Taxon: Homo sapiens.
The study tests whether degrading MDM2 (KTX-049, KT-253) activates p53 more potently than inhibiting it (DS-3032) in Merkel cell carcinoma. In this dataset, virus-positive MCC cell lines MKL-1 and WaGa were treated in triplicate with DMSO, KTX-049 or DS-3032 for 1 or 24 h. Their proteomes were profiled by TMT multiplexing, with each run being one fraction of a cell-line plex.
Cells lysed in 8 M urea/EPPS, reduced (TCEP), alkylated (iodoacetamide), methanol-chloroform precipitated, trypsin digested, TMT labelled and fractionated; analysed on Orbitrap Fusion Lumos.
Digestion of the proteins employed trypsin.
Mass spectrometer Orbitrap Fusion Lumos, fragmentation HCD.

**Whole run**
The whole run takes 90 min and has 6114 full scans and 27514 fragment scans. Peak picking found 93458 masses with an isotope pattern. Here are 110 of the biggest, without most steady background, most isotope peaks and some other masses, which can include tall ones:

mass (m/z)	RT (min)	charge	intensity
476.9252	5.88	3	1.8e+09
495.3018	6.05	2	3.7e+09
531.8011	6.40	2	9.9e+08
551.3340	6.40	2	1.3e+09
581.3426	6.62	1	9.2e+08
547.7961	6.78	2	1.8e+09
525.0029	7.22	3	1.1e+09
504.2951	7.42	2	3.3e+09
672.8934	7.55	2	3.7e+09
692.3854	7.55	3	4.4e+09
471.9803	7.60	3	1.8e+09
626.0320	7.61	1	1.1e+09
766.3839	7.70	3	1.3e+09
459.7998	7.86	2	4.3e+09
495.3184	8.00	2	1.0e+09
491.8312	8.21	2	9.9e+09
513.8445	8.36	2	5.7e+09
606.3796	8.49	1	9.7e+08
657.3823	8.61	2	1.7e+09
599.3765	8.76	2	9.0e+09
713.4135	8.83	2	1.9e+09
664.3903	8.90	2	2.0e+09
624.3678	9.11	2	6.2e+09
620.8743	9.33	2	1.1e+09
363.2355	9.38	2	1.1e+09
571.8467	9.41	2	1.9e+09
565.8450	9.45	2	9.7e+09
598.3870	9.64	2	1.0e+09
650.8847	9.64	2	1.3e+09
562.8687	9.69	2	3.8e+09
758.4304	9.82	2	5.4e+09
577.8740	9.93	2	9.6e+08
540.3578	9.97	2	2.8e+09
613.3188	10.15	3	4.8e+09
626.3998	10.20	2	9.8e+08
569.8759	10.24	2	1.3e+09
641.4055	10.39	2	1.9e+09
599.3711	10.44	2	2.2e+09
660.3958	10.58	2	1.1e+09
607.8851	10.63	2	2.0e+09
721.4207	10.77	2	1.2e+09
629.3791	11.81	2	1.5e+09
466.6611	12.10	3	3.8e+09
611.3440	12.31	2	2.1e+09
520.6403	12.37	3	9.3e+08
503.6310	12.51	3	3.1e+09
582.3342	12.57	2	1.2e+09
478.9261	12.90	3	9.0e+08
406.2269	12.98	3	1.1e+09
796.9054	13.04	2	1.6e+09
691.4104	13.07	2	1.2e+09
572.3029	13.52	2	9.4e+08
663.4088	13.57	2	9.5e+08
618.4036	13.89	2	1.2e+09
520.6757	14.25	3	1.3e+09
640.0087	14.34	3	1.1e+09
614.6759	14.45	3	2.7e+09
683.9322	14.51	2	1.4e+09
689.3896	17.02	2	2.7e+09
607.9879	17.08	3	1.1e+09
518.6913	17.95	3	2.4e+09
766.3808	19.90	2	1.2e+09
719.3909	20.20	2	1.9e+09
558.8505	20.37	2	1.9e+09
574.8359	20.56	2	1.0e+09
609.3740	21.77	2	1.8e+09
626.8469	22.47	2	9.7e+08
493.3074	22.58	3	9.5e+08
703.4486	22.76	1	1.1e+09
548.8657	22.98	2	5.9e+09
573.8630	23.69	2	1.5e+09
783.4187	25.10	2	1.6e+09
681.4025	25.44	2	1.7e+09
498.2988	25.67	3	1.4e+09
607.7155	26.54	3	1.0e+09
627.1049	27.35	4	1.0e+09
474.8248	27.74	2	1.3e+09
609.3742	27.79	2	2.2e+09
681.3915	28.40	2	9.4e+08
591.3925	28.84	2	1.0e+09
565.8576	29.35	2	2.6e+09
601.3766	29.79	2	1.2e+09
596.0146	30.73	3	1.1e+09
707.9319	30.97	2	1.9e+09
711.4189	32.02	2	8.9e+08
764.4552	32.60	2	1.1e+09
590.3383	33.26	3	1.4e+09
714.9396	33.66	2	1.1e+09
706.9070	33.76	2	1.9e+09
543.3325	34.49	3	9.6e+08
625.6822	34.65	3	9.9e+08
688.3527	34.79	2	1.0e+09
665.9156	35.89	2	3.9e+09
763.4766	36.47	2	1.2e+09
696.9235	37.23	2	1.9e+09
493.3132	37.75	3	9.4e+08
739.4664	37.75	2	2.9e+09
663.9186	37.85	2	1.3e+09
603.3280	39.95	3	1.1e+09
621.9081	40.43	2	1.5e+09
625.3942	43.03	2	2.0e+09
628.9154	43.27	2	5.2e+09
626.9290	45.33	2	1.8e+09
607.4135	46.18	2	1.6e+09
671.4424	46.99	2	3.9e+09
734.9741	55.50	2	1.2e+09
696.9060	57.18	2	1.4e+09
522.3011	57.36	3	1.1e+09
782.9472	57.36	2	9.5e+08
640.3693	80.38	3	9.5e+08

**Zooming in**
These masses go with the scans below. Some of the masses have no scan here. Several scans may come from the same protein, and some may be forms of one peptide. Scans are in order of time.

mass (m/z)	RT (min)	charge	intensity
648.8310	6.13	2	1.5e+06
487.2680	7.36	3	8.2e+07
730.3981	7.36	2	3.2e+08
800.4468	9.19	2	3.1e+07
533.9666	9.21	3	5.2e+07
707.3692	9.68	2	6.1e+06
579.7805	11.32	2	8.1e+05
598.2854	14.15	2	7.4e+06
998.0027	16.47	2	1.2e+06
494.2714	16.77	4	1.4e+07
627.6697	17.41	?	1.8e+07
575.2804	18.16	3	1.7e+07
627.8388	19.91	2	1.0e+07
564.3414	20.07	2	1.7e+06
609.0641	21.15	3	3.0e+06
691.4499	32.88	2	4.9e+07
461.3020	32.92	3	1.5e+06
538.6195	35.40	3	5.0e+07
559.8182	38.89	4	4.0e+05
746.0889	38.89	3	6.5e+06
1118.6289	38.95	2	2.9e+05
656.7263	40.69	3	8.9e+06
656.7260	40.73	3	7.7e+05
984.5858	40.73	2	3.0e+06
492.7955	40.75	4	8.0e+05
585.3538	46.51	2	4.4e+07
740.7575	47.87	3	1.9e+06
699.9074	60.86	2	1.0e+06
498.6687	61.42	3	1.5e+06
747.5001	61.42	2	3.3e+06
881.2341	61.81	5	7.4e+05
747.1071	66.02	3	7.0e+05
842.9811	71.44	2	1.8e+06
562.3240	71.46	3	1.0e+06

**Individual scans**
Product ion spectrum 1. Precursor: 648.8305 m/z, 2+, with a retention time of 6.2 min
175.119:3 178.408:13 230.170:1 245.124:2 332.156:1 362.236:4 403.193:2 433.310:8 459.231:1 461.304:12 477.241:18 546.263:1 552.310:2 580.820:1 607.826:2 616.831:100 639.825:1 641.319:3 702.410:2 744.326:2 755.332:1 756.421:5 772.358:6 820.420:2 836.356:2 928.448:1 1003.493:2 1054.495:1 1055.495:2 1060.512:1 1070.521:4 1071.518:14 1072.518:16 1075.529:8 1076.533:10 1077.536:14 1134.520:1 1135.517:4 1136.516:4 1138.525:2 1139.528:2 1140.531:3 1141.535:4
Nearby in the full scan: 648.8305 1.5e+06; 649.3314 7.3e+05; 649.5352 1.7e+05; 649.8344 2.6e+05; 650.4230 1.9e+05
Top candidate: (+304.21)-GVPM(+15.99)DQSSR (0.99)
Protein: Type II inositol 1,4,5-trisphosphate 5-phosphatase (INPP5B, P32019)
Ions assigned: 175.119 y1, 245.124 y2-NH3, 332.156 y3-NH3, 362.236 b1, 433.310 a2, 459.231 y4-H2O, 461.304 b2, 477.241 y4, 616.831 prec-CH4SO²⁺, 639.825 prec-H2O²⁺, 756.421 b5-CH4SO, 772.358 y7-CH4SO, 820.420 b5, 836.356 y7

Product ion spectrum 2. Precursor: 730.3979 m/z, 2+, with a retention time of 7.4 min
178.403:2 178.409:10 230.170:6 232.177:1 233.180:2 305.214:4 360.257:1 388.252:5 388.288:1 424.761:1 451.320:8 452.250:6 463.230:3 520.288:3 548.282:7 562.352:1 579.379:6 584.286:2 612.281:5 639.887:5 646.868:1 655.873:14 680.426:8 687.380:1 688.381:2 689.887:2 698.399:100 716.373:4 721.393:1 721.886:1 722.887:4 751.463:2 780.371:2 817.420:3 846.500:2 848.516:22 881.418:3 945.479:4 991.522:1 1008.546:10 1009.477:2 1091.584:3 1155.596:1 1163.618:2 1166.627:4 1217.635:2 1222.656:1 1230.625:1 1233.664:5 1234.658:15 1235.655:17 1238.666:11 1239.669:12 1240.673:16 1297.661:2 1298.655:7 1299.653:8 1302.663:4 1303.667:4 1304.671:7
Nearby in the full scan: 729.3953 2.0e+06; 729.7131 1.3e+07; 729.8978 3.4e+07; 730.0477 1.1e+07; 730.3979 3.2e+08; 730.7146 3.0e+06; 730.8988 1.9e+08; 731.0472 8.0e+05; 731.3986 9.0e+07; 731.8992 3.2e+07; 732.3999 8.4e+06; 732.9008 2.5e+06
Top candidate: (+304.21)-M(+15.99)C(+57.02)PATQK(+304.21) (0.99)
Protein: Pinin (PNN, Q9H307)
Ions assigned: 305.214 intact tag, 424.761 y5²⁺, 451.320 y1, 452.250 b1, 548.282 b2-CH4SO, 562.352 y2-NH3, 579.379 y2, 584.286 a2, 612.281 b2, 680.426 y3, 698.399 prec-CH4SO²⁺, 716.373 b4-CH4SO, 721.393 prec-H2O²⁺, 721.886 prec-NH3²⁺, 751.463 y4, 780.371 b4, 817.420 b5-CH4SO, 848.516 y5, 881.418 b5, 945.479 b6-CH4SO, 991.522 y6-NH3, 1008.546 y6, 1009.477 b6

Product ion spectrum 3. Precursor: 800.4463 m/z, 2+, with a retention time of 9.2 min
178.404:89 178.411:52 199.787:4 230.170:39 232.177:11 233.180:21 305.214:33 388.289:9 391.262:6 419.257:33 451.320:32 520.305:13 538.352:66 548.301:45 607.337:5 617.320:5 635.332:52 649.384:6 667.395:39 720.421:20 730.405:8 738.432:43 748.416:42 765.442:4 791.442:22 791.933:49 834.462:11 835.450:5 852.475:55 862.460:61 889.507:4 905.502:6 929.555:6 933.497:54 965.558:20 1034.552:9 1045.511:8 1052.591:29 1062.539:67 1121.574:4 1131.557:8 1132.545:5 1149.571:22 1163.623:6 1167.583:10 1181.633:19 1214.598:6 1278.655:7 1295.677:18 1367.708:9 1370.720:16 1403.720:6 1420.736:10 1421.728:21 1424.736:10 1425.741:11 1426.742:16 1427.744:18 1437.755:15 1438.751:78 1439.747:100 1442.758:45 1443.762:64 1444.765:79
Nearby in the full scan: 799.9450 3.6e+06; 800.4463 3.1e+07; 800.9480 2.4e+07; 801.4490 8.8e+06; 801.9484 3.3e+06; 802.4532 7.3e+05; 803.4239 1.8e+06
Top candidate: (+304.21)-NESLNAESK(+304.21) (0.99)
Protein: Putative E3 ubiquitin-protein ligase UBR7 (UBR7, Q8N806)
Ions assigned: 305.214 intact tag, 391.262 a1, 419.257 b1, 451.320 y1, 520.305 a2, 538.352 y2, 548.301 b2, 607.337 a3, 617.320 b3-H2O, 635.332 b3, 649.384 y3-H2O, 667.395 y3, 720.421 y4-H2O, 730.405 b4-H2O, 738.432 y4, 748.416 b4, 791.442 prec-H2O²⁺, 791.933 prec-NH3²⁺, 834.462 y5-H2O, 835.450 y5-NH3, 852.475 y5, 862.460 b5, 905.502 a6, 933.497 b6, 965.558 y6, 1045.511 b7-NH3, 1052.591 y7, 1062.539 b7, 1121.574 a8, 1131.557 b8-H2O, 1132.545 b8-NH3, 1149.571 b8, 1163.623 y8-H2O, 1181.633 y8

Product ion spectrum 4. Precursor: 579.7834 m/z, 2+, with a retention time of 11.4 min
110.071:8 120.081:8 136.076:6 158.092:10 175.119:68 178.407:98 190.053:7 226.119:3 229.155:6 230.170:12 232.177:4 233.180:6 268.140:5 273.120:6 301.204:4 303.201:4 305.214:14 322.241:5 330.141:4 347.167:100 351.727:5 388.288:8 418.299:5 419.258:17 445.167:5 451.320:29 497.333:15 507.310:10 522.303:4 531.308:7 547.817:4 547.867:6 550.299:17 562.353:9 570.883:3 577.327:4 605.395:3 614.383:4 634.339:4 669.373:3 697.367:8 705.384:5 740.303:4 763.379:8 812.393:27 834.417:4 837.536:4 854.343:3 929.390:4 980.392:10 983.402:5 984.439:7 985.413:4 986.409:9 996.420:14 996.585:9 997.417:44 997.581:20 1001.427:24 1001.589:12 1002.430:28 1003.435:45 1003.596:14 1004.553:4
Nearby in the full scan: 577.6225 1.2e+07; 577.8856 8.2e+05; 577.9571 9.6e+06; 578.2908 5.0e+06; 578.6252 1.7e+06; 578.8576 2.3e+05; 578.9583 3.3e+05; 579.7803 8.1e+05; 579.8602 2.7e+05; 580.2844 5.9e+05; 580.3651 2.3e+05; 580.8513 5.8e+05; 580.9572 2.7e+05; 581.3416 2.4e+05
Top candidate: (+304.21)-NMFDGDR (0.99)
Protein: Serine/threonine-protein phosphatase 6 regulatory subunit 2 (PPP6R2, O75170)
Ions assigned: 120.081 immonium F, 158.092 y1-NH3, 175.119 y1, 273.120 y2-NH3, 305.214 intact tag, 330.141 y3-NH3, 347.167 y3, 419.258 b1, 445.167 y4-NH3, 522.303 a2, 550.299 b2, 669.373 a3, 697.367 b3, 740.303 y6, 812.393 b4, 984.439 b6

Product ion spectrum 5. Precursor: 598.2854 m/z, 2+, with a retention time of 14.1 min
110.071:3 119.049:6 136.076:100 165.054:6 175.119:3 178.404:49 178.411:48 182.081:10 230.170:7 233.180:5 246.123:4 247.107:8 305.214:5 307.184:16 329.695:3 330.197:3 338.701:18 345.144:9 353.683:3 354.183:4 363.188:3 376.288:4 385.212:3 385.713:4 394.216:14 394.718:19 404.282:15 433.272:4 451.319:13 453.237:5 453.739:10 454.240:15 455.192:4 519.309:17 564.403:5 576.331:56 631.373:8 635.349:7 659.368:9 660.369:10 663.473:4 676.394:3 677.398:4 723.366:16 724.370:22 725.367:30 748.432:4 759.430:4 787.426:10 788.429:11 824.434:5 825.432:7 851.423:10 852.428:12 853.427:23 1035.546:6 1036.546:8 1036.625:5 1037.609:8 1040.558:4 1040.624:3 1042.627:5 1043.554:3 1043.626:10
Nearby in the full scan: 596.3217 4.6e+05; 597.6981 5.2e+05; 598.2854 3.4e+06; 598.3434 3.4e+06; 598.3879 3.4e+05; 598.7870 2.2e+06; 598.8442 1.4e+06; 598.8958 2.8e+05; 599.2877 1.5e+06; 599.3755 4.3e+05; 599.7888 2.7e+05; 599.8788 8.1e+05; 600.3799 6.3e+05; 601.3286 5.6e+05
Top candidate: (+304.21)-VDGM(+15.99)QYY (0.99)
Protein: Putative E3 ubiquitin-protein ligase UBR7 (UBR7, Q8N806)
Ions assigned: 136.076 immonium Y, 182.081 y1, 305.214 intact tag, 345.144 y2, 376.288 a1, 404.282 b1, 455.192 y3-H2O, 519.309 b2, 576.331 b3, 659.368 b4-CH4SO, 723.366 b4, 787.426 b5-CH4SO, 851.423 b5

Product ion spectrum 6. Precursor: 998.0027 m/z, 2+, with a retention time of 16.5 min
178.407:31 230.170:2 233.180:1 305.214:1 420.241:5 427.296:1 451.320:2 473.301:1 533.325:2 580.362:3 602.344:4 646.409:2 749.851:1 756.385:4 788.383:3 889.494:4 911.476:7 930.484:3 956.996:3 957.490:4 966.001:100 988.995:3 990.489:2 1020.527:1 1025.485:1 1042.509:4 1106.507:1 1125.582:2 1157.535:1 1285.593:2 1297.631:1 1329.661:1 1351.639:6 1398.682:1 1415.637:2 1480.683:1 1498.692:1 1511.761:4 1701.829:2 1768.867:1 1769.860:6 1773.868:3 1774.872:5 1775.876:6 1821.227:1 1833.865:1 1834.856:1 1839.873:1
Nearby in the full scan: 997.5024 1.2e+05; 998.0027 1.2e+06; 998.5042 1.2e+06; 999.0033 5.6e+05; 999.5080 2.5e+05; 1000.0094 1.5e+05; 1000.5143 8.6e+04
Top candidate: (+304.21)-DLIQDQNM(+15.99)DEK(+304.21) + a sodium ion in place of a proton (+21.982 Da) (site open) (0.40)
Protein: Pinin (PNN, Q9H307), if the peptide is right
Ions assigned: 305.214 intact tag, 420.241 b1, 451.320 y1, 533.325 b2, 580.362 y2, 646.409 b3, 756.385 y10-CH4SO²⁺, 788.383 y10²⁺, 889.494 b5, 966.001 prec-CH4SO²⁺, 988.995 prec-H2O²⁺, 1042.509 y6-CH4SO, 1106.507 y6, 1157.535 y7-CH4SO, 1285.593 y8-CH4SO, 1351.639 b9-CH4SO, 1398.682 y9-CH4SO, 1415.637 b9, 1480.683 b10-CH4SO, 1511.761 y10-CH4SO

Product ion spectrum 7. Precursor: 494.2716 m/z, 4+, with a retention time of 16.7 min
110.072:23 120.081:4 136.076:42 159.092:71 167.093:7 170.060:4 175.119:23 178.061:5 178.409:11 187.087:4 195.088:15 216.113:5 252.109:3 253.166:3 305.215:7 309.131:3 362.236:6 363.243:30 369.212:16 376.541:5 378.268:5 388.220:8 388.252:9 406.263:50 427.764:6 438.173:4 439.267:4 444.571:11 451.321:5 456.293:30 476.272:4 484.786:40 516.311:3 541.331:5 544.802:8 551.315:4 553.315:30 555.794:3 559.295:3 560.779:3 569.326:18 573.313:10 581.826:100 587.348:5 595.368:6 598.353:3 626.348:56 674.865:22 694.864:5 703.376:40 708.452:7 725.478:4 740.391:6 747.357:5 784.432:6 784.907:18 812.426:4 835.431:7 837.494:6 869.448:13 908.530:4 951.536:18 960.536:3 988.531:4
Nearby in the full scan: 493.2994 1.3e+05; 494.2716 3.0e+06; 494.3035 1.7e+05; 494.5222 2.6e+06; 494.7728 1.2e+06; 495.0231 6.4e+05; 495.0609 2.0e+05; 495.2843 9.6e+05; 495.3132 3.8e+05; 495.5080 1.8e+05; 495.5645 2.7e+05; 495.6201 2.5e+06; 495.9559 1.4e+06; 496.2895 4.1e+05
Top candidate: (+304.21)-TYGWGHNELRPIAR (0.99)
Protein: Mannosyl-oligosaccharide 1,2-alpha-mannosidase IB (MAN1A2, O60476)
Ions assigned: 110.072 immonium H, 136.076 immonium Y, 159.092 immonium W, 167.093 int(GH-CO), 175.119 y1, 195.088 int(GH), 252.109 int(HN), 305.215 intact tag, 309.131 int(GHN), 363.243 y6²⁺, 369.212 y9³⁺, 378.268 a1, 388.220 y10³⁺, 406.263 b1, 427.764 y7²⁺, 438.173 int(GHNE), 439.267 y4-NH3, 456.293 y4, 476.272 y8-NH3²⁺, 484.786 y8²⁺, 541.331 a2, 544.802 y9-NH3²⁺, 551.315 b2-H2O, 553.315 y9²⁺, 560.779 b7²⁺, 569.326 b2, 573.313 y10-NH3²⁺, 581.826 y10²⁺, 595.368 y5-NH3, 598.353 a3, 626.348 b3, 674.865 y11²⁺, 694.864 y12-NH3²⁺, 703.376 y12²⁺, 708.452 y6-NH3, 725.478 y6, 784.432 a4, 784.907 y13²⁺, 812.426 b4, 837.494 y7-NH3, 869.448 b5, 951.536 y8-NH3

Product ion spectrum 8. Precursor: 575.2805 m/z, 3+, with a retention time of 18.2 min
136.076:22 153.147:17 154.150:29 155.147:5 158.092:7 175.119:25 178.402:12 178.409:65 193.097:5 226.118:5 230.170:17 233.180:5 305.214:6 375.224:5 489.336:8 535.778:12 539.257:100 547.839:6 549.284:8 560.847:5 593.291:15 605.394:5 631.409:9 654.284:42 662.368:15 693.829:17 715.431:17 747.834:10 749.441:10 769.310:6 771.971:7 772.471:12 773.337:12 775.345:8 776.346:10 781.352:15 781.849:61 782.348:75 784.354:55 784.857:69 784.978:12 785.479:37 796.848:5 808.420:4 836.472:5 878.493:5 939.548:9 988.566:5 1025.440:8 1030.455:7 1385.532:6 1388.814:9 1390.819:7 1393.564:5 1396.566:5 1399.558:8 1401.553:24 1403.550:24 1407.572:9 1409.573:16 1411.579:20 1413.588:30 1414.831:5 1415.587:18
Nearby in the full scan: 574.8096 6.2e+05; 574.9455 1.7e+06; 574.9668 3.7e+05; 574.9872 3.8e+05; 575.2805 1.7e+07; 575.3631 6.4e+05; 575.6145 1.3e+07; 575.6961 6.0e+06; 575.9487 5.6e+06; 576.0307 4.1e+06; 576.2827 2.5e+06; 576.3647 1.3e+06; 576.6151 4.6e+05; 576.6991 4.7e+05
Top candidate: unknown

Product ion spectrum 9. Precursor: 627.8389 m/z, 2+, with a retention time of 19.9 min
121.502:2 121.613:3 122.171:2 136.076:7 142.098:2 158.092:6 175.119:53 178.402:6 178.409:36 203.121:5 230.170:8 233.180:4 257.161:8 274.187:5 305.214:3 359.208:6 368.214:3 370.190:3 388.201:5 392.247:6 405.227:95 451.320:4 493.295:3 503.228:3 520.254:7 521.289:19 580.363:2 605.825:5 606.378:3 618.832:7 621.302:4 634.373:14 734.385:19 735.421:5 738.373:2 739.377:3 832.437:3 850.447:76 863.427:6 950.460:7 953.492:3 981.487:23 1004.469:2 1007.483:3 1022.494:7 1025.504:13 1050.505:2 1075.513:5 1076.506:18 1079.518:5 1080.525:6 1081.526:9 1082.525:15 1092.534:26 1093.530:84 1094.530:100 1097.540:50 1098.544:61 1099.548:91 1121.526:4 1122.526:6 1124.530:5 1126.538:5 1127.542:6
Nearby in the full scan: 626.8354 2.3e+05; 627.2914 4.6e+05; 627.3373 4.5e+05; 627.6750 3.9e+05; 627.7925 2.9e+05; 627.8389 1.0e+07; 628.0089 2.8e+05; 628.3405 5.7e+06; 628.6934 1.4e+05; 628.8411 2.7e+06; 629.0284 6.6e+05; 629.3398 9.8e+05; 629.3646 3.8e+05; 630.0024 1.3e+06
Top candidate: (+304.21)-SEITDMVR (0.99)
Protein: Type II inositol 1,4,5-trisphosphate 5-phosphatase (INPP5B, P32019)
Ions assigned: 158.092 y1-NH3, 175.119 y1, 257.161 y2-NH3, 274.187 y2, 305.214 intact tag, 388.201 y3-NH3, 392.247 b1, 405.227 y3, 493.295 a2, 503.228 y4-NH3, 520.254 y4, 521.289 b2, 606.378 a3, 618.832 prec-H2O²⁺, 621.302 y5, 634.373 b3, 734.385 y6, 735.421 b4, 832.437 b5-H2O, 850.447 b5, 863.427 y7, 953.492 a6, 981.487 b6

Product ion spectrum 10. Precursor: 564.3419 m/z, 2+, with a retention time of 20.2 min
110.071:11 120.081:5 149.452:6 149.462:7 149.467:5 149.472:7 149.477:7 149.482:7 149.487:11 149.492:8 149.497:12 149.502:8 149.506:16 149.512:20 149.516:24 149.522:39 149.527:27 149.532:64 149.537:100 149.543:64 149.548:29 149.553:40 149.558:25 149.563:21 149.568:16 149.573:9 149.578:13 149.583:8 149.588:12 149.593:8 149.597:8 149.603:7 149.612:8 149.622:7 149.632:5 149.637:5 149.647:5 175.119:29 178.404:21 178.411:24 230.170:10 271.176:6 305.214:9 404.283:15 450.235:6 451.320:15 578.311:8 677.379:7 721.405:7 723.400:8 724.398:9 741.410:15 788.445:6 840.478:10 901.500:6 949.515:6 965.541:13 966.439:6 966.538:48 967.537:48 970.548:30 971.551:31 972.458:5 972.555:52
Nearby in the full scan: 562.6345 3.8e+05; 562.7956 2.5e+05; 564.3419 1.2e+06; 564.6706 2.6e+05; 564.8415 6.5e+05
Top candidate: (+304.21)-VYSSVLR (0.90)
Protein: Vacuolar fusion protein CCZ1 homolog (CCZ1, P86791)
Ions assigned: 175.119 y1, 271.176 y2-NH3, 305.214 intact tag, 404.283 b1, 723.400 b4-H2O, 724.398 y6, 741.410 b4, 840.478 b5

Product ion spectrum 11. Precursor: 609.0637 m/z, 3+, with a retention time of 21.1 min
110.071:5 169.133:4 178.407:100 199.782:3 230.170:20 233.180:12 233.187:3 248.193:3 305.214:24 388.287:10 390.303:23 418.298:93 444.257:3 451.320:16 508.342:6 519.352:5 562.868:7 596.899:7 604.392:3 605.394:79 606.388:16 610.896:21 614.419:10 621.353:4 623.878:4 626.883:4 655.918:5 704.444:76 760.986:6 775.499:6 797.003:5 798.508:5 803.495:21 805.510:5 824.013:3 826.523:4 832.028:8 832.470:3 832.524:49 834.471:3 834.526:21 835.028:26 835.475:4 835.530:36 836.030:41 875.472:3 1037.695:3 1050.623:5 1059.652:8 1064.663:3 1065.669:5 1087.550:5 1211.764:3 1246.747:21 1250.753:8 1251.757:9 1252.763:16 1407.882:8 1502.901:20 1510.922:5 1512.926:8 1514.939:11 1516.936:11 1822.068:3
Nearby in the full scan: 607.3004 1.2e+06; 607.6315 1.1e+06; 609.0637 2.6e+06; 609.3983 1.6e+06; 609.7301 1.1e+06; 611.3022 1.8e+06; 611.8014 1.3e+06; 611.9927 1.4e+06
Top candidate: (+304.21)-LPVSSK(+304.21)PGK(+304.21) (0.99)
Protein: Replication factor C subunit 1 (RFC1, P35251)
Ions assigned: 305.214 intact tag, 390.303 a1, 418.298 b1, 451.320 y1, 508.342 y2, 519.352 y4²⁺, 562.868 y5²⁺, 605.394 y3, 606.388 y6²⁺, 610.896 b6²⁺, 614.419 b3, 655.918 y7²⁺, 704.444 y8²⁺, 803.495 int(PVSSK(+304.21)), 1037.695 y4, 1211.764 y6, 1407.882 y8

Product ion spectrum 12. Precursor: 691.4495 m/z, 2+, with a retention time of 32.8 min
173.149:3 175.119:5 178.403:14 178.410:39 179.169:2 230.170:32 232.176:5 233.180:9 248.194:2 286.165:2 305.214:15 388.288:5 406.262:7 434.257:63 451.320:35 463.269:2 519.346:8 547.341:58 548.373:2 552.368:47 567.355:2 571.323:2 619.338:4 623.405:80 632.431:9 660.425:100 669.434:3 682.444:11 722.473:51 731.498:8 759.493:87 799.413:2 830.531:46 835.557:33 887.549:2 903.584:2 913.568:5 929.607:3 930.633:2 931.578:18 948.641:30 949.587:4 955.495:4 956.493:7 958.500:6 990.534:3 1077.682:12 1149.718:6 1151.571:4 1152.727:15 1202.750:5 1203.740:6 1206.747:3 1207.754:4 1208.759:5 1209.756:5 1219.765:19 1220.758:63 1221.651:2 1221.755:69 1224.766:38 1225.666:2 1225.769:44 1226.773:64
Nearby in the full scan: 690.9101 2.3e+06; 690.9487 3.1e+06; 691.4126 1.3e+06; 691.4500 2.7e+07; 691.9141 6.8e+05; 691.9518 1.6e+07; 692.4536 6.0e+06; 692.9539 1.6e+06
Top candidate: (+304.21)-ELLVATK(+304.21) (0.99)
Protein: Menin (MEN1, O00255)
Ions assigned: 305.214 intact tag, 406.262 a1, 434.257 b1, 451.320 y1, 519.346 a2, 547.341 b2, 552.368 y2, 623.405 y3, 632.431 a3, 660.425 b3, 682.444 prec-H2O²⁺, 722.473 y4, 731.498 a4, 759.493 b4, 830.531 b5, 835.557 y5, 903.584 a6, 913.568 b6-H2O, 930.633 y6-H2O, 931.578 b6, 948.641 y6

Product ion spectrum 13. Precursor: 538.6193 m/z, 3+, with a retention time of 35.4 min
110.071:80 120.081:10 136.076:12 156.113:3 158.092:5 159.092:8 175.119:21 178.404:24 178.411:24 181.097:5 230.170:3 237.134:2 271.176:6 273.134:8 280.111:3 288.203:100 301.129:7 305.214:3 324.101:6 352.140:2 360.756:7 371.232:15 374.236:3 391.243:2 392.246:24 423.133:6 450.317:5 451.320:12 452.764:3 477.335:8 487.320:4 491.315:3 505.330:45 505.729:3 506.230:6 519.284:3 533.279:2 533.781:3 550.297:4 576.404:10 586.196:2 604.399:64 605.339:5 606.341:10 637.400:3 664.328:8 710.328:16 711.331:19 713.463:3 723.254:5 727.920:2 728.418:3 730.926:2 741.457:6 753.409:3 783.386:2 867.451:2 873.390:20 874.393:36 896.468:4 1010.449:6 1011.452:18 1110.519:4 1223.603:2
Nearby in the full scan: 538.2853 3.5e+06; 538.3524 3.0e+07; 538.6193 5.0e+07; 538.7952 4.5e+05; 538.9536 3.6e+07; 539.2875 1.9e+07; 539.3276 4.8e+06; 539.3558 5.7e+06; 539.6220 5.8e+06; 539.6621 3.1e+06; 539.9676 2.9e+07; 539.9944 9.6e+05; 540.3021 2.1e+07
Top candidate: (+304.21)-SLVHYC(+57.02)FDLR (0.99)
Protein: Replication factor C subunit 1 (RFC1, P35251)
Ions assigned: 110.071 immonium H, 120.081 immonium F, 136.076 immonium Y, 158.092 y1-NH3, 175.119 y1, 237.134 int(VH), 271.176 y2-NH3, 273.134 int(HY-CO), 288.203 y2, 301.129 int(HY), 305.214 intact tag, 324.101 int(YC(+57.02)), 371.232 b4²⁺, 392.246 b1, 423.133 int(C(+57.02)FD), 452.764 b5²⁺, 477.335 a2, 487.320 b2-H2O, 505.330 b2, 505.729 y7²⁺, 550.297 y4, 576.404 a3, 586.196 int(YC(+57.02)FD), 604.399 b3, 710.328 y5, 713.463 a4, 741.457 b4, 873.390 y6, 1010.449 y7

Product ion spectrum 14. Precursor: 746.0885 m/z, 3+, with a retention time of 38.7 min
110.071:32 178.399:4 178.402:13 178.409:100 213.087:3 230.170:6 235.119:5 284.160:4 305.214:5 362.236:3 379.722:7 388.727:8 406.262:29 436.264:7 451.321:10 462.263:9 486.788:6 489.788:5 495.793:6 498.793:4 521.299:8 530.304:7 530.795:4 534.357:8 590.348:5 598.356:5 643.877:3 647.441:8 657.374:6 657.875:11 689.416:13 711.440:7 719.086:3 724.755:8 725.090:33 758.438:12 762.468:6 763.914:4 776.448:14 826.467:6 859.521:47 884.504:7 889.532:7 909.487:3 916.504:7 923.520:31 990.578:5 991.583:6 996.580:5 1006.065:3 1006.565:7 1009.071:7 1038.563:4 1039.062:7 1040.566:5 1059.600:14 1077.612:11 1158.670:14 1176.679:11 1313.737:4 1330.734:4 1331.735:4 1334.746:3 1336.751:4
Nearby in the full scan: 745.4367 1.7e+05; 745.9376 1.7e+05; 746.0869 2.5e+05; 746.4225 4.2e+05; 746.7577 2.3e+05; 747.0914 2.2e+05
Top candidate: (+304.21)-TPSVSLTSVHPDLM(+15.99)K(+304.21) (0.99)
Protein: Vacuolar fusion protein CCZ1 homolog (CCZ1, P86791)
Ions assigned: 110.071 immonium H, 284.160 int(PSV), 305.214 intact tag, 406.262 b1, 451.321 y1, 462.263 y5²⁺, 498.793 y6-CH4SO²⁺, 530.795 y6²⁺, 534.357 y2-CH4SO, 590.348 b3, 598.356 y2, 647.441 y3-CH4SO, 657.374 b10²⁺, 689.416 b4, 711.440 y3, 724.755 prec-CH4SO³⁺, 758.438 b5-H2O, 762.468 y4-CH4SO, 776.448 b5, 826.467 y4, 859.521 y5-CH4SO, 889.532 b6, 923.520 y5, 990.578 b7, 991.583 b7 M+1, 996.580 y6-CH4SO, 1059.600 b8-H2O, 1077.612 b8, 1158.670 b9-H2O, 1176.679 b9, 1313.737 b10

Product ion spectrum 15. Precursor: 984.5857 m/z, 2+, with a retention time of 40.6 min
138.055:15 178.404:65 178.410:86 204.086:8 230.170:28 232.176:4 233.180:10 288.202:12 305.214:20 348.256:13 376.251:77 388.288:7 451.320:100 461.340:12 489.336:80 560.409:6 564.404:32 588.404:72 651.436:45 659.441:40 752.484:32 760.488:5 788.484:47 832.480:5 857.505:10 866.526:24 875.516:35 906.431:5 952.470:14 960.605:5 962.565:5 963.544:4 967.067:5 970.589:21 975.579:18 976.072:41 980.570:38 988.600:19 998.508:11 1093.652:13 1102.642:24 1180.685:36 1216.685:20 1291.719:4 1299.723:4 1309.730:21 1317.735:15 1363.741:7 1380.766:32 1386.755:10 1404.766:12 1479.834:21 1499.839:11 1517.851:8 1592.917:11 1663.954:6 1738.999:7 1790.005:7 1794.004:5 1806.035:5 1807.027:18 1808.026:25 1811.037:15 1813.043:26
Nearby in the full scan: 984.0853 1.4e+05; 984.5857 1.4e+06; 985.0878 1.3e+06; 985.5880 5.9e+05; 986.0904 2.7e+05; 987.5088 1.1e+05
Top candidate: (+304.21)-AIVAESLNNTSIK(+304.21) (0.99)
Protein: Replication factor C subunit 1 (RFC1, P35251)
Ions assigned: 305.214 intact tag, 348.256 a1, 376.251 b1, 451.320 y1, 461.340 a2, 489.336 b2, 560.409 a3, 564.404 y2, 588.404 b3, 651.436 y3, 659.441 b4, 752.484 y4, 760.488 a5, 788.484 b5, 857.505 b6-H2O, 866.526 y5, 875.516 b6, 960.605 a7, 962.565 y6-H2O, 963.544 y6-NH3, 970.589 b7-H2O, 975.579 prec-H2O²⁺, 976.072 prec-NH3²⁺, 980.570 y6, 988.600 b7, 1093.652 y7, 1102.642 b8, 1180.685 y8, 1216.685 b9, 1291.719 y9-H2O, 1299.723 b10-H2O, 1309.730 y9, 1317.735 b10, 1363.741 y10-NH3, 1380.766 y10, 1386.755 b11-H2O, 1404.766 b11, 1479.834 y11, 1499.839 b12-H2O, 1517.851 b12, 1592.917 y12

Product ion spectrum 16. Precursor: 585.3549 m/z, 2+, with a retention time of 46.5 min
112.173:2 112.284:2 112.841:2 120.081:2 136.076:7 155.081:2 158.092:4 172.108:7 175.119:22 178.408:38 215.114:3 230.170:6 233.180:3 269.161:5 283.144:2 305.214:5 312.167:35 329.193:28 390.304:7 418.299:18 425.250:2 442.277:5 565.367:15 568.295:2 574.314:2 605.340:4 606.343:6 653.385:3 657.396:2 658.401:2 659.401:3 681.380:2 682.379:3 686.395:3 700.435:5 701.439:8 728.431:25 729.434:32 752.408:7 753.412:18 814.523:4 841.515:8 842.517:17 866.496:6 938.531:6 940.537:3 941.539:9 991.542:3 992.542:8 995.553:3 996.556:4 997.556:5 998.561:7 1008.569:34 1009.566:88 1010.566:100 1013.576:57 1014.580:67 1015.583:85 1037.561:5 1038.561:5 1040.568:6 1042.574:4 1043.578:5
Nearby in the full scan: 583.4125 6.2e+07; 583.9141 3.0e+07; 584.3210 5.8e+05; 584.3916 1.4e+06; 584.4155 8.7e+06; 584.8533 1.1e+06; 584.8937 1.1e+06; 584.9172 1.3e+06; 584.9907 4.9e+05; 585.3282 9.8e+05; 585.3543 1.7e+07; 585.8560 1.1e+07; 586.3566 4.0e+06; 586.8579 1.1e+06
Top candidate: (+304.21)-LFYIPGR (0.98)
Protein: Pinin (PNN, Q9H307)
Ions assigned: 120.081 immonium F, 136.076 immonium Y, 158.092 y1-NH3, 175.119 y1, 215.114 y2-NH3, 305.214 intact tag, 312.167 y3-NH3, 329.193 y3, 390.304 a1, 418.299 b1, 425.250 y4-NH3, 442.277 y4, 565.367 b2, 605.340 y5, 700.435 a3, 728.431 b3, 752.408 y6, 841.515 b4

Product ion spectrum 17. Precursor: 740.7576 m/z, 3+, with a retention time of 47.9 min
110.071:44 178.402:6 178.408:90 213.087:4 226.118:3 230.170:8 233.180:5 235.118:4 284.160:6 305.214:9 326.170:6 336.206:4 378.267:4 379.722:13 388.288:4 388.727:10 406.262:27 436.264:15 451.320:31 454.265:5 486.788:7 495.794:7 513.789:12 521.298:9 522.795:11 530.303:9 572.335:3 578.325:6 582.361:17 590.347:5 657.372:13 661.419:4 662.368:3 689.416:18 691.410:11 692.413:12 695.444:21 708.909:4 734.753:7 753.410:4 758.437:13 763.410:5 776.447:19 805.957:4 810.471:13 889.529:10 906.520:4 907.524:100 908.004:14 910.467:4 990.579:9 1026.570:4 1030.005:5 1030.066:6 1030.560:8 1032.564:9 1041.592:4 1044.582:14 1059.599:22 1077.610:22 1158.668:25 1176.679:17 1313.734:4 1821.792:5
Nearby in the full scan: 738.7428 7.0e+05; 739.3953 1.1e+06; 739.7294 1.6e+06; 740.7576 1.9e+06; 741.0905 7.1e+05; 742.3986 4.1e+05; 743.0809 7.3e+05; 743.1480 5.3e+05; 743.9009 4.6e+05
Compared with scan 14, this peptide measures about 15.99 Da lighter. Shared peaks include scan 14's b5, b6, b7, b8, b9, b10, b10²⁺ and y1. Moved by the same mass, divided by the ion's charge: scan 14's y2 to 582.361, y3 to 695.444, y4 to 810.471, y5 to 907.524, y5²⁺ to 454.265.
Top candidate: (+304.21)-TPSVSLTSVHPDLMK(+304.21) (0.99)
Protein: Vacuolar fusion protein CCZ1 homolog (CCZ1, P86791)
Ions assigned: 110.071 immonium H, 213.087 int(PD), 235.118 int(HP), 284.160 int(PSV), 305.214 intact tag, 326.170 int(PDL), 378.267 a1, 406.262 b1, 451.320 y1, 454.265 y5²⁺, 513.789 y6-H2O²⁺, 522.795 y6²⁺, 572.335 y7²⁺, 582.361 y2, 590.347 b3, 657.372 b10²⁺, 661.419 a4, 689.416 b4, 695.444 y3, 734.753 prec-H2O³⁺, 758.437 b5-H2O, 763.410 b12²⁺, 776.447 b5, 810.471 y4, 889.529 b6, 907.524 y5, 908.004 y14²⁺, 990.579 b7, 1026.570 y6-H2O, 1044.582 y6, 1059.599 b8-H2O, 1077.610 b8, 1158.668 b9-H2O, 1176.679 b9, 1313.734 b10

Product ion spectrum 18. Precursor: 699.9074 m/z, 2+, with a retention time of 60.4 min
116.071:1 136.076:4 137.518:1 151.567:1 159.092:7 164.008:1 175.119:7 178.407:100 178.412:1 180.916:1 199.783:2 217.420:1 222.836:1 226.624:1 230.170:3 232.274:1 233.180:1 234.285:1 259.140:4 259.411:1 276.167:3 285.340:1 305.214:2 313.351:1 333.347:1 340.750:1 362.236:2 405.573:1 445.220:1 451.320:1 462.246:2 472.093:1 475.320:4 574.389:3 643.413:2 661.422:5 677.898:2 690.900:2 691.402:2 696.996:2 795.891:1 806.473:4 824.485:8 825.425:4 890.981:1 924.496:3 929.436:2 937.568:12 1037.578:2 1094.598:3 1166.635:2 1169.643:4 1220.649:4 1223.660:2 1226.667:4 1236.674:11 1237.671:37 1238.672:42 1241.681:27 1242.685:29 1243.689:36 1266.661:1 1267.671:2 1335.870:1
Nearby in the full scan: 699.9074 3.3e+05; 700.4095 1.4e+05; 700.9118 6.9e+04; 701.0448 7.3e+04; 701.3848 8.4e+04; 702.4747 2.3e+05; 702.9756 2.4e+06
Top candidate: (+304.21)-GIVSYLWTR (0.99)
Protein: Dyslexia-associated protein KIAA0319-like protein (KIAA0319L, Q8IZA0)
Ions assigned: 136.076 immonium Y, 159.092 immonium W, 175.119 y1, 259.140 y2-NH3, 276.167 y2, 305.214 intact tag, 362.236 b1, 445.220 y3-NH3, 462.246 y3, 475.320 b2, 574.389 b3, 643.413 b4-H2O, 661.422 b4, 690.900 prec-H2O²⁺, 691.402 prec-H2O²⁺ M+1, 806.473 b5-H2O, 824.485 b5, 825.425 y6, 924.496 y7, 937.568 b6, 1037.578 y8

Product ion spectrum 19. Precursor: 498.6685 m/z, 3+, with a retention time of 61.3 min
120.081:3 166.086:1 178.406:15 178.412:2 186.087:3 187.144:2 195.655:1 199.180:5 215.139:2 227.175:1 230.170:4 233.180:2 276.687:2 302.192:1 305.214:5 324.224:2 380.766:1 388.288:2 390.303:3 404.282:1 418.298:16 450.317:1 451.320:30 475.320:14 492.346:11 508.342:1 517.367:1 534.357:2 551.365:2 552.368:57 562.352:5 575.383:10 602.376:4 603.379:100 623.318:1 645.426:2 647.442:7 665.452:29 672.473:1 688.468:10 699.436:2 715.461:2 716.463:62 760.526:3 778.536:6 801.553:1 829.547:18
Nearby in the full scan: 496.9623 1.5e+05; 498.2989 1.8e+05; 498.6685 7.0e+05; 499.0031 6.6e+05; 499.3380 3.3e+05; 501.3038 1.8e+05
Top candidate: (+304.21)-IGQILLTK(+304.21) (0.99)
Protein: Nuclear receptor coactivator 6 (NCOA6, Q14686)
Ions assigned: 186.087 int(GQ), 187.144 int(LT-CO), 199.180 int(IL-CO), 215.139 int(LT), 227.175 int(IL), 276.687 y2²⁺, 305.214 intact tag, 324.224 y3-H2O²⁺, 380.766 y4-H2O²⁺, 390.303 a1, 418.298 b1, 451.320 y1, 475.320 b2, 534.357 y2-H2O, 552.368 y2, 575.383 a3, 603.379 b3, 647.442 y3-H2O, 665.452 y3, 688.468 a4, 699.436 b4-NH3, 716.463 b4, 760.526 y4-H2O, 778.536 y4, 801.553 a5, 829.547 b5

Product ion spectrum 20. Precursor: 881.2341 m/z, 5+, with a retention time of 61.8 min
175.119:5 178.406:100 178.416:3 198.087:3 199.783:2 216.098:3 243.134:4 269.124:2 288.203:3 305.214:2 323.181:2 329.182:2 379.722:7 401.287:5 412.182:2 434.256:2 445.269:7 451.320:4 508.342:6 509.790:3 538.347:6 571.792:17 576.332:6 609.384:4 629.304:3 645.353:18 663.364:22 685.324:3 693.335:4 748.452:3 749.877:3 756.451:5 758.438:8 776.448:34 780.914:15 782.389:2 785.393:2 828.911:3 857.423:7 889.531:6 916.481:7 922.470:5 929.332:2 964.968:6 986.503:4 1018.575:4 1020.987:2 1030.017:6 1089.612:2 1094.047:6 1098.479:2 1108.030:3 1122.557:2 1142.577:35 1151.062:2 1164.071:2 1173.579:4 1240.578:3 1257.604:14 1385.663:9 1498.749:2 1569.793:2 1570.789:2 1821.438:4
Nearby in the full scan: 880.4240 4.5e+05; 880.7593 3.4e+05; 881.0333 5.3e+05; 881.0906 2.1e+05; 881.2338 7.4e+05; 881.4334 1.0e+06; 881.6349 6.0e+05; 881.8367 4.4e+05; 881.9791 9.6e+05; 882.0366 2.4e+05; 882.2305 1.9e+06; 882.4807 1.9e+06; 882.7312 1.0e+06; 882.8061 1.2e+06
Top candidate: (+304.21)-EAASLLEAGEERPGEQSQGTQSQGSALQDPEC(+57.02)FAHLLR selected as M+1 (0.99)
Protein: Menin (MEN1, O00255)
Ions assigned: 175.119 y1, 198.087 int(QS-H2O), 216.098 int(QS), 243.134 int(LE), 288.203 y2, 305.214 intact tag, 329.182 int(GSAL), 401.287 y3, 412.182 int(PGEQ), 434.256 b1, 538.347 y4, 571.792 y9²⁺, 576.332 b3, 609.384 y5, 629.304 y10²⁺, 645.353 b4-H2O, 663.364 b4, 693.335 y11²⁺, 748.452 a5, 749.877 y12²⁺, 756.451 y6, 758.438 b5-H2O, 776.448 b5, 780.914 b12²⁺, 785.393 y13²⁺, 828.911 y14²⁺, 857.423 y15²⁺, 889.531 b6, 916.481 y7, 922.470 b15²⁺, 964.968 y17²⁺, 986.503 b16²⁺, 1018.575 b7, 1030.017 b17²⁺, 1089.612 b8, 1094.047 b18²⁺, 1108.030 y20²⁺, 1122.557 b19²⁺, 1142.577 y9, 1164.071 b20-H2O²⁺, 1240.578 y10-NH3, 1257.604 y10, 1385.663 y11, 1498.749 y12, 1569.793 y13, 1570.789 y13 M+1

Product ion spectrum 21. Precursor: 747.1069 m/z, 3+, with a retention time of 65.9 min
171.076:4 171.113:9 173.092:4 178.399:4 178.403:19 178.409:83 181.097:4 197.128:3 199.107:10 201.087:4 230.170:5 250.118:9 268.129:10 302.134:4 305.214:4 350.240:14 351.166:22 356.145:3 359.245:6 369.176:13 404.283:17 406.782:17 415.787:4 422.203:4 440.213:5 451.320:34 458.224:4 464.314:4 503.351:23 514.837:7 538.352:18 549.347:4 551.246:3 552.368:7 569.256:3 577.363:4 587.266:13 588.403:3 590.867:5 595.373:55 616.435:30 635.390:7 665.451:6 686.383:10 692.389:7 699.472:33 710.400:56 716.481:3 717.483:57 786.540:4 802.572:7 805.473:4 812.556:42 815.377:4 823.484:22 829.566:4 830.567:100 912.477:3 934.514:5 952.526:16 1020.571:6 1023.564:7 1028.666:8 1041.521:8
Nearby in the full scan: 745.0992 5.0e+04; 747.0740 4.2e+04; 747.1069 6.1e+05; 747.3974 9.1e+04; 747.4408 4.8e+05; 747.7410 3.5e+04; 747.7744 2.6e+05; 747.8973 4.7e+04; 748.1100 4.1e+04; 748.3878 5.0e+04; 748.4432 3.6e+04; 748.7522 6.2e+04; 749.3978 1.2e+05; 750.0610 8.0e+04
Top candidate: (+304.21)-VVITLPTSTAELDGSK(+304.21) (0.99)
Protein: Dyslexia-associated protein KIAA0319-like protein (KIAA0319L, Q8IZA0)
Ions assigned: 171.113 int(PT-CO), 173.092 int(TA), 181.097 int(PT-H2O), 199.107 int(PT), 201.087 int(AE), 302.134 int(TAE), 305.214 intact tag, 404.283 b1, 451.320 y1, 458.224 int(PTSTA), 503.351 b2, 538.352 y2, 577.363 y3-H2O, 587.266 int(PTSTAE), 595.373 y3, 616.435 b3, 692.389 y4-H2O, 699.472 b4-H2O, 710.400 y4, 717.483 b4, 802.572 a5, 805.473 y5-H2O, 812.556 b5-H2O, 823.484 y5, 830.567 b5, 934.514 y6-H2O, 952.526 y6, 1023.564 y7, 1028.666 b7

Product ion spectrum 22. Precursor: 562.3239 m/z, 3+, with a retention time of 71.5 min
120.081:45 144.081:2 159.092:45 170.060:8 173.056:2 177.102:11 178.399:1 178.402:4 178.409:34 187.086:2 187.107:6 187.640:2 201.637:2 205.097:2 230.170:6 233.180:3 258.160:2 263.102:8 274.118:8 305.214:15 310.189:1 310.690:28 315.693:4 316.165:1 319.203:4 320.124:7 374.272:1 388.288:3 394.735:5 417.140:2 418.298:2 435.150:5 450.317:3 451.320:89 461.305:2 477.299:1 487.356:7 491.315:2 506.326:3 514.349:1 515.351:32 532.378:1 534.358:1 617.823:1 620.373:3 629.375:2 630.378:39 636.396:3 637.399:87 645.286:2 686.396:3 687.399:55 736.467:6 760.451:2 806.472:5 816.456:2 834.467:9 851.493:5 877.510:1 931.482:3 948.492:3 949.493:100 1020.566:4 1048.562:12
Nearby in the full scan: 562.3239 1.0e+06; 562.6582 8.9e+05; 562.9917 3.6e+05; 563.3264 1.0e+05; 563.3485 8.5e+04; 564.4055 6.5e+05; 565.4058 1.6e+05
Top candidate: (+304.21)-PLDGFDVWK(+304.21) (0.99)
Protein: Arylsulfatase B (ARSB, P15848)
Ions assigned: 120.081 immonium F, 159.092 immonium W, 173.056 int(DG), 177.102 int(GF-CO), 205.097 int(GF), 263.102 int(FD), 305.214 intact tag, 310.690 y2-NH3²⁺, 319.203 y2²⁺, 320.124 int(DGF), 374.272 a1, 435.150 int(DGFD), 451.320 y1, 487.356 a2, 515.351 b2, 620.373 y2-NH3, 630.378 b3, 637.399 y2, 687.399 b4, 736.467 y3, 806.472 a5, 816.456 b5-H2O, 834.467 b5, 851.493 y4, 931.482 b6-H2O, 949.493 b6, 1020.566 a7, 1048.562 b7

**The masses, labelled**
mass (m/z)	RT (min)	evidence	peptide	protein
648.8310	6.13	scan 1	(+304.21)-GVPM(+15.99)DQSSR	INPP5B
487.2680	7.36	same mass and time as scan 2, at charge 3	(+304.21)-M(+15.99)C(+57.02)PATQK(+304.21)	PNN
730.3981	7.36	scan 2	(+304.21)-M(+15.99)C(+57.02)PATQK(+304.21)	PNN
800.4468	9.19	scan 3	(+304.21)-NESLNAESK(+304.21)	UBR7
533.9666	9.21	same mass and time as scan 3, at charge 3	(+304.21)-NESLNAESK(+304.21)	UBR7
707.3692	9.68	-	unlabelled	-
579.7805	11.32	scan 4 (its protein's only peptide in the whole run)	(+304.21)-NMFDGDR	PPP6R2 (rests on one peptide)
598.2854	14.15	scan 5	(+304.21)-VDGM(+15.99)QYY	UBR7
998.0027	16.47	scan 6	(+304.21)-DLIQDQNM(+15.99)DEK(+304.21) and a sodium ion in place of a proton (+21.982 Da), position not fixed by the fragments (only a guess)	PNN, if the peptide is right
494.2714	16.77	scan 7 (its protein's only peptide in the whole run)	(+304.21)-TYGWGHNELRPIAR	MAN1A2 (rests on one peptide)
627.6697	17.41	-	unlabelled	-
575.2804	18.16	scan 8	unlabelled	-
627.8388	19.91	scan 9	(+304.21)-SEITDMVR	INPP5B
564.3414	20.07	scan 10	(+304.21)-VYSSVLR	CCZ1
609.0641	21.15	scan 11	(+304.21)-LPVSSK(+304.21)PGK(+304.21)	RFC1
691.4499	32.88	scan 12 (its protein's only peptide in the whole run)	(+304.21)-ELLVATK(+304.21)	MEN1 (rests on one peptide)
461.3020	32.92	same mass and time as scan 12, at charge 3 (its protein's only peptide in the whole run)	(+304.21)-ELLVATK(+304.21)	MEN1 (rests on one peptide)
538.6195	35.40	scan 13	(+304.21)-SLVHYC(+57.02)FDLR	RFC1
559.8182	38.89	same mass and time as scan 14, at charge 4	(+304.21)-TPSVSLTSVHPDLM(+15.99)K(+304.21)	CCZ1
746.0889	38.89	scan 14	(+304.21)-TPSVSLTSVHPDLM(+15.99)K(+304.21)	CCZ1
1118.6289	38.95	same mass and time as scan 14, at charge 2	(+304.21)-TPSVSLTSVHPDLM(+15.99)K(+304.21)	CCZ1
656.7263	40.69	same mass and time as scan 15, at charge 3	(+304.21)-AIVAESLNNTSIK(+304.21)	RFC1
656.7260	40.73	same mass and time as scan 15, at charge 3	(+304.21)-AIVAESLNNTSIK(+304.21)	RFC1
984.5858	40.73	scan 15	(+304.21)-AIVAESLNNTSIK(+304.21)	RFC1
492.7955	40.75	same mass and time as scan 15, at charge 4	(+304.21)-AIVAESLNNTSIK(+304.21)	RFC1
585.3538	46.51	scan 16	(+304.21)-LFYIPGR	PNN
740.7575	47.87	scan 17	(+304.21)-TPSVSLTSVHPDLMK(+304.21)	CCZ1
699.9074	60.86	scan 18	(+304.21)-GIVSYLWTR	KIAA0319L
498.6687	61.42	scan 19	(+304.21)-IGQILLTK(+304.21)	NCOA6
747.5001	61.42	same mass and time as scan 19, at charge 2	(+304.21)-IGQILLTK(+304.21)	NCOA6
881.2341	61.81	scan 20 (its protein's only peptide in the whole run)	(+304.21)-EAASLLEAGEERPGEQSQGTQSQGSALQDPEC(+57.02)FAHLLR selected as M+1	MEN1 (rests on one peptide)
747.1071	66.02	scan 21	(+304.21)-VVITLPTSTAELDGSK(+304.21)	KIAA0319L
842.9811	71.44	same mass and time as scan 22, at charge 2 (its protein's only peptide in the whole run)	(+304.21)-PLDGFDVWK(+304.21)	ARSB (rests on one peptide)
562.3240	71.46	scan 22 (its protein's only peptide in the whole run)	(+304.21)-PLDGFDVWK(+304.21)	ARSB (rests on one peptide)

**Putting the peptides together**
- Scans 1 and 9: 2 peptides of Type II inositol 1,4,5-trisphosphate 5-phosphatase (INPP5B, P32019). These scans cover residues 271-279 and 296-303 of its 993 residues.
- Scans 2 and 16: 2 peptides of Pinin (PNN, Q9H307). These scans cover residues 241-254 of its 717 residues. Scan 6 may belong here too.
- Scans 3 and 5: 2 peptides of Putative E3 ubiquitin-protein ligase UBR7 (UBR7, Q8N806). These scans cover residues 275-283 and 417-423 of its 425 residues.
- Scans 10, 14 and 17: 2 peptides of Vacuolar fusion protein CCZ1 homolog (CCZ1, P86791). These scans cover residues 133-139 and 397-411 of its 482 residues.
- Scans 11, 13 and 15: 3 peptides of Replication factor C subunit 1 (RFC1, P35251). These scans cover residues 89-97, 688-700 and 762-771 of its 1148 residues.
- Scans 12 and 20: 2 peptides of Menin (MEN1, O00255). These scans cover residues 378-415 and 563-569 of its 610 residues.
- Scans 18 and 21: 2 peptides of Dyslexia-associated protein KIAA0319-like protein (KIAA0319L, Q8IZA0). These scans cover residues 701-716 and 722-730 of its 1049 residues.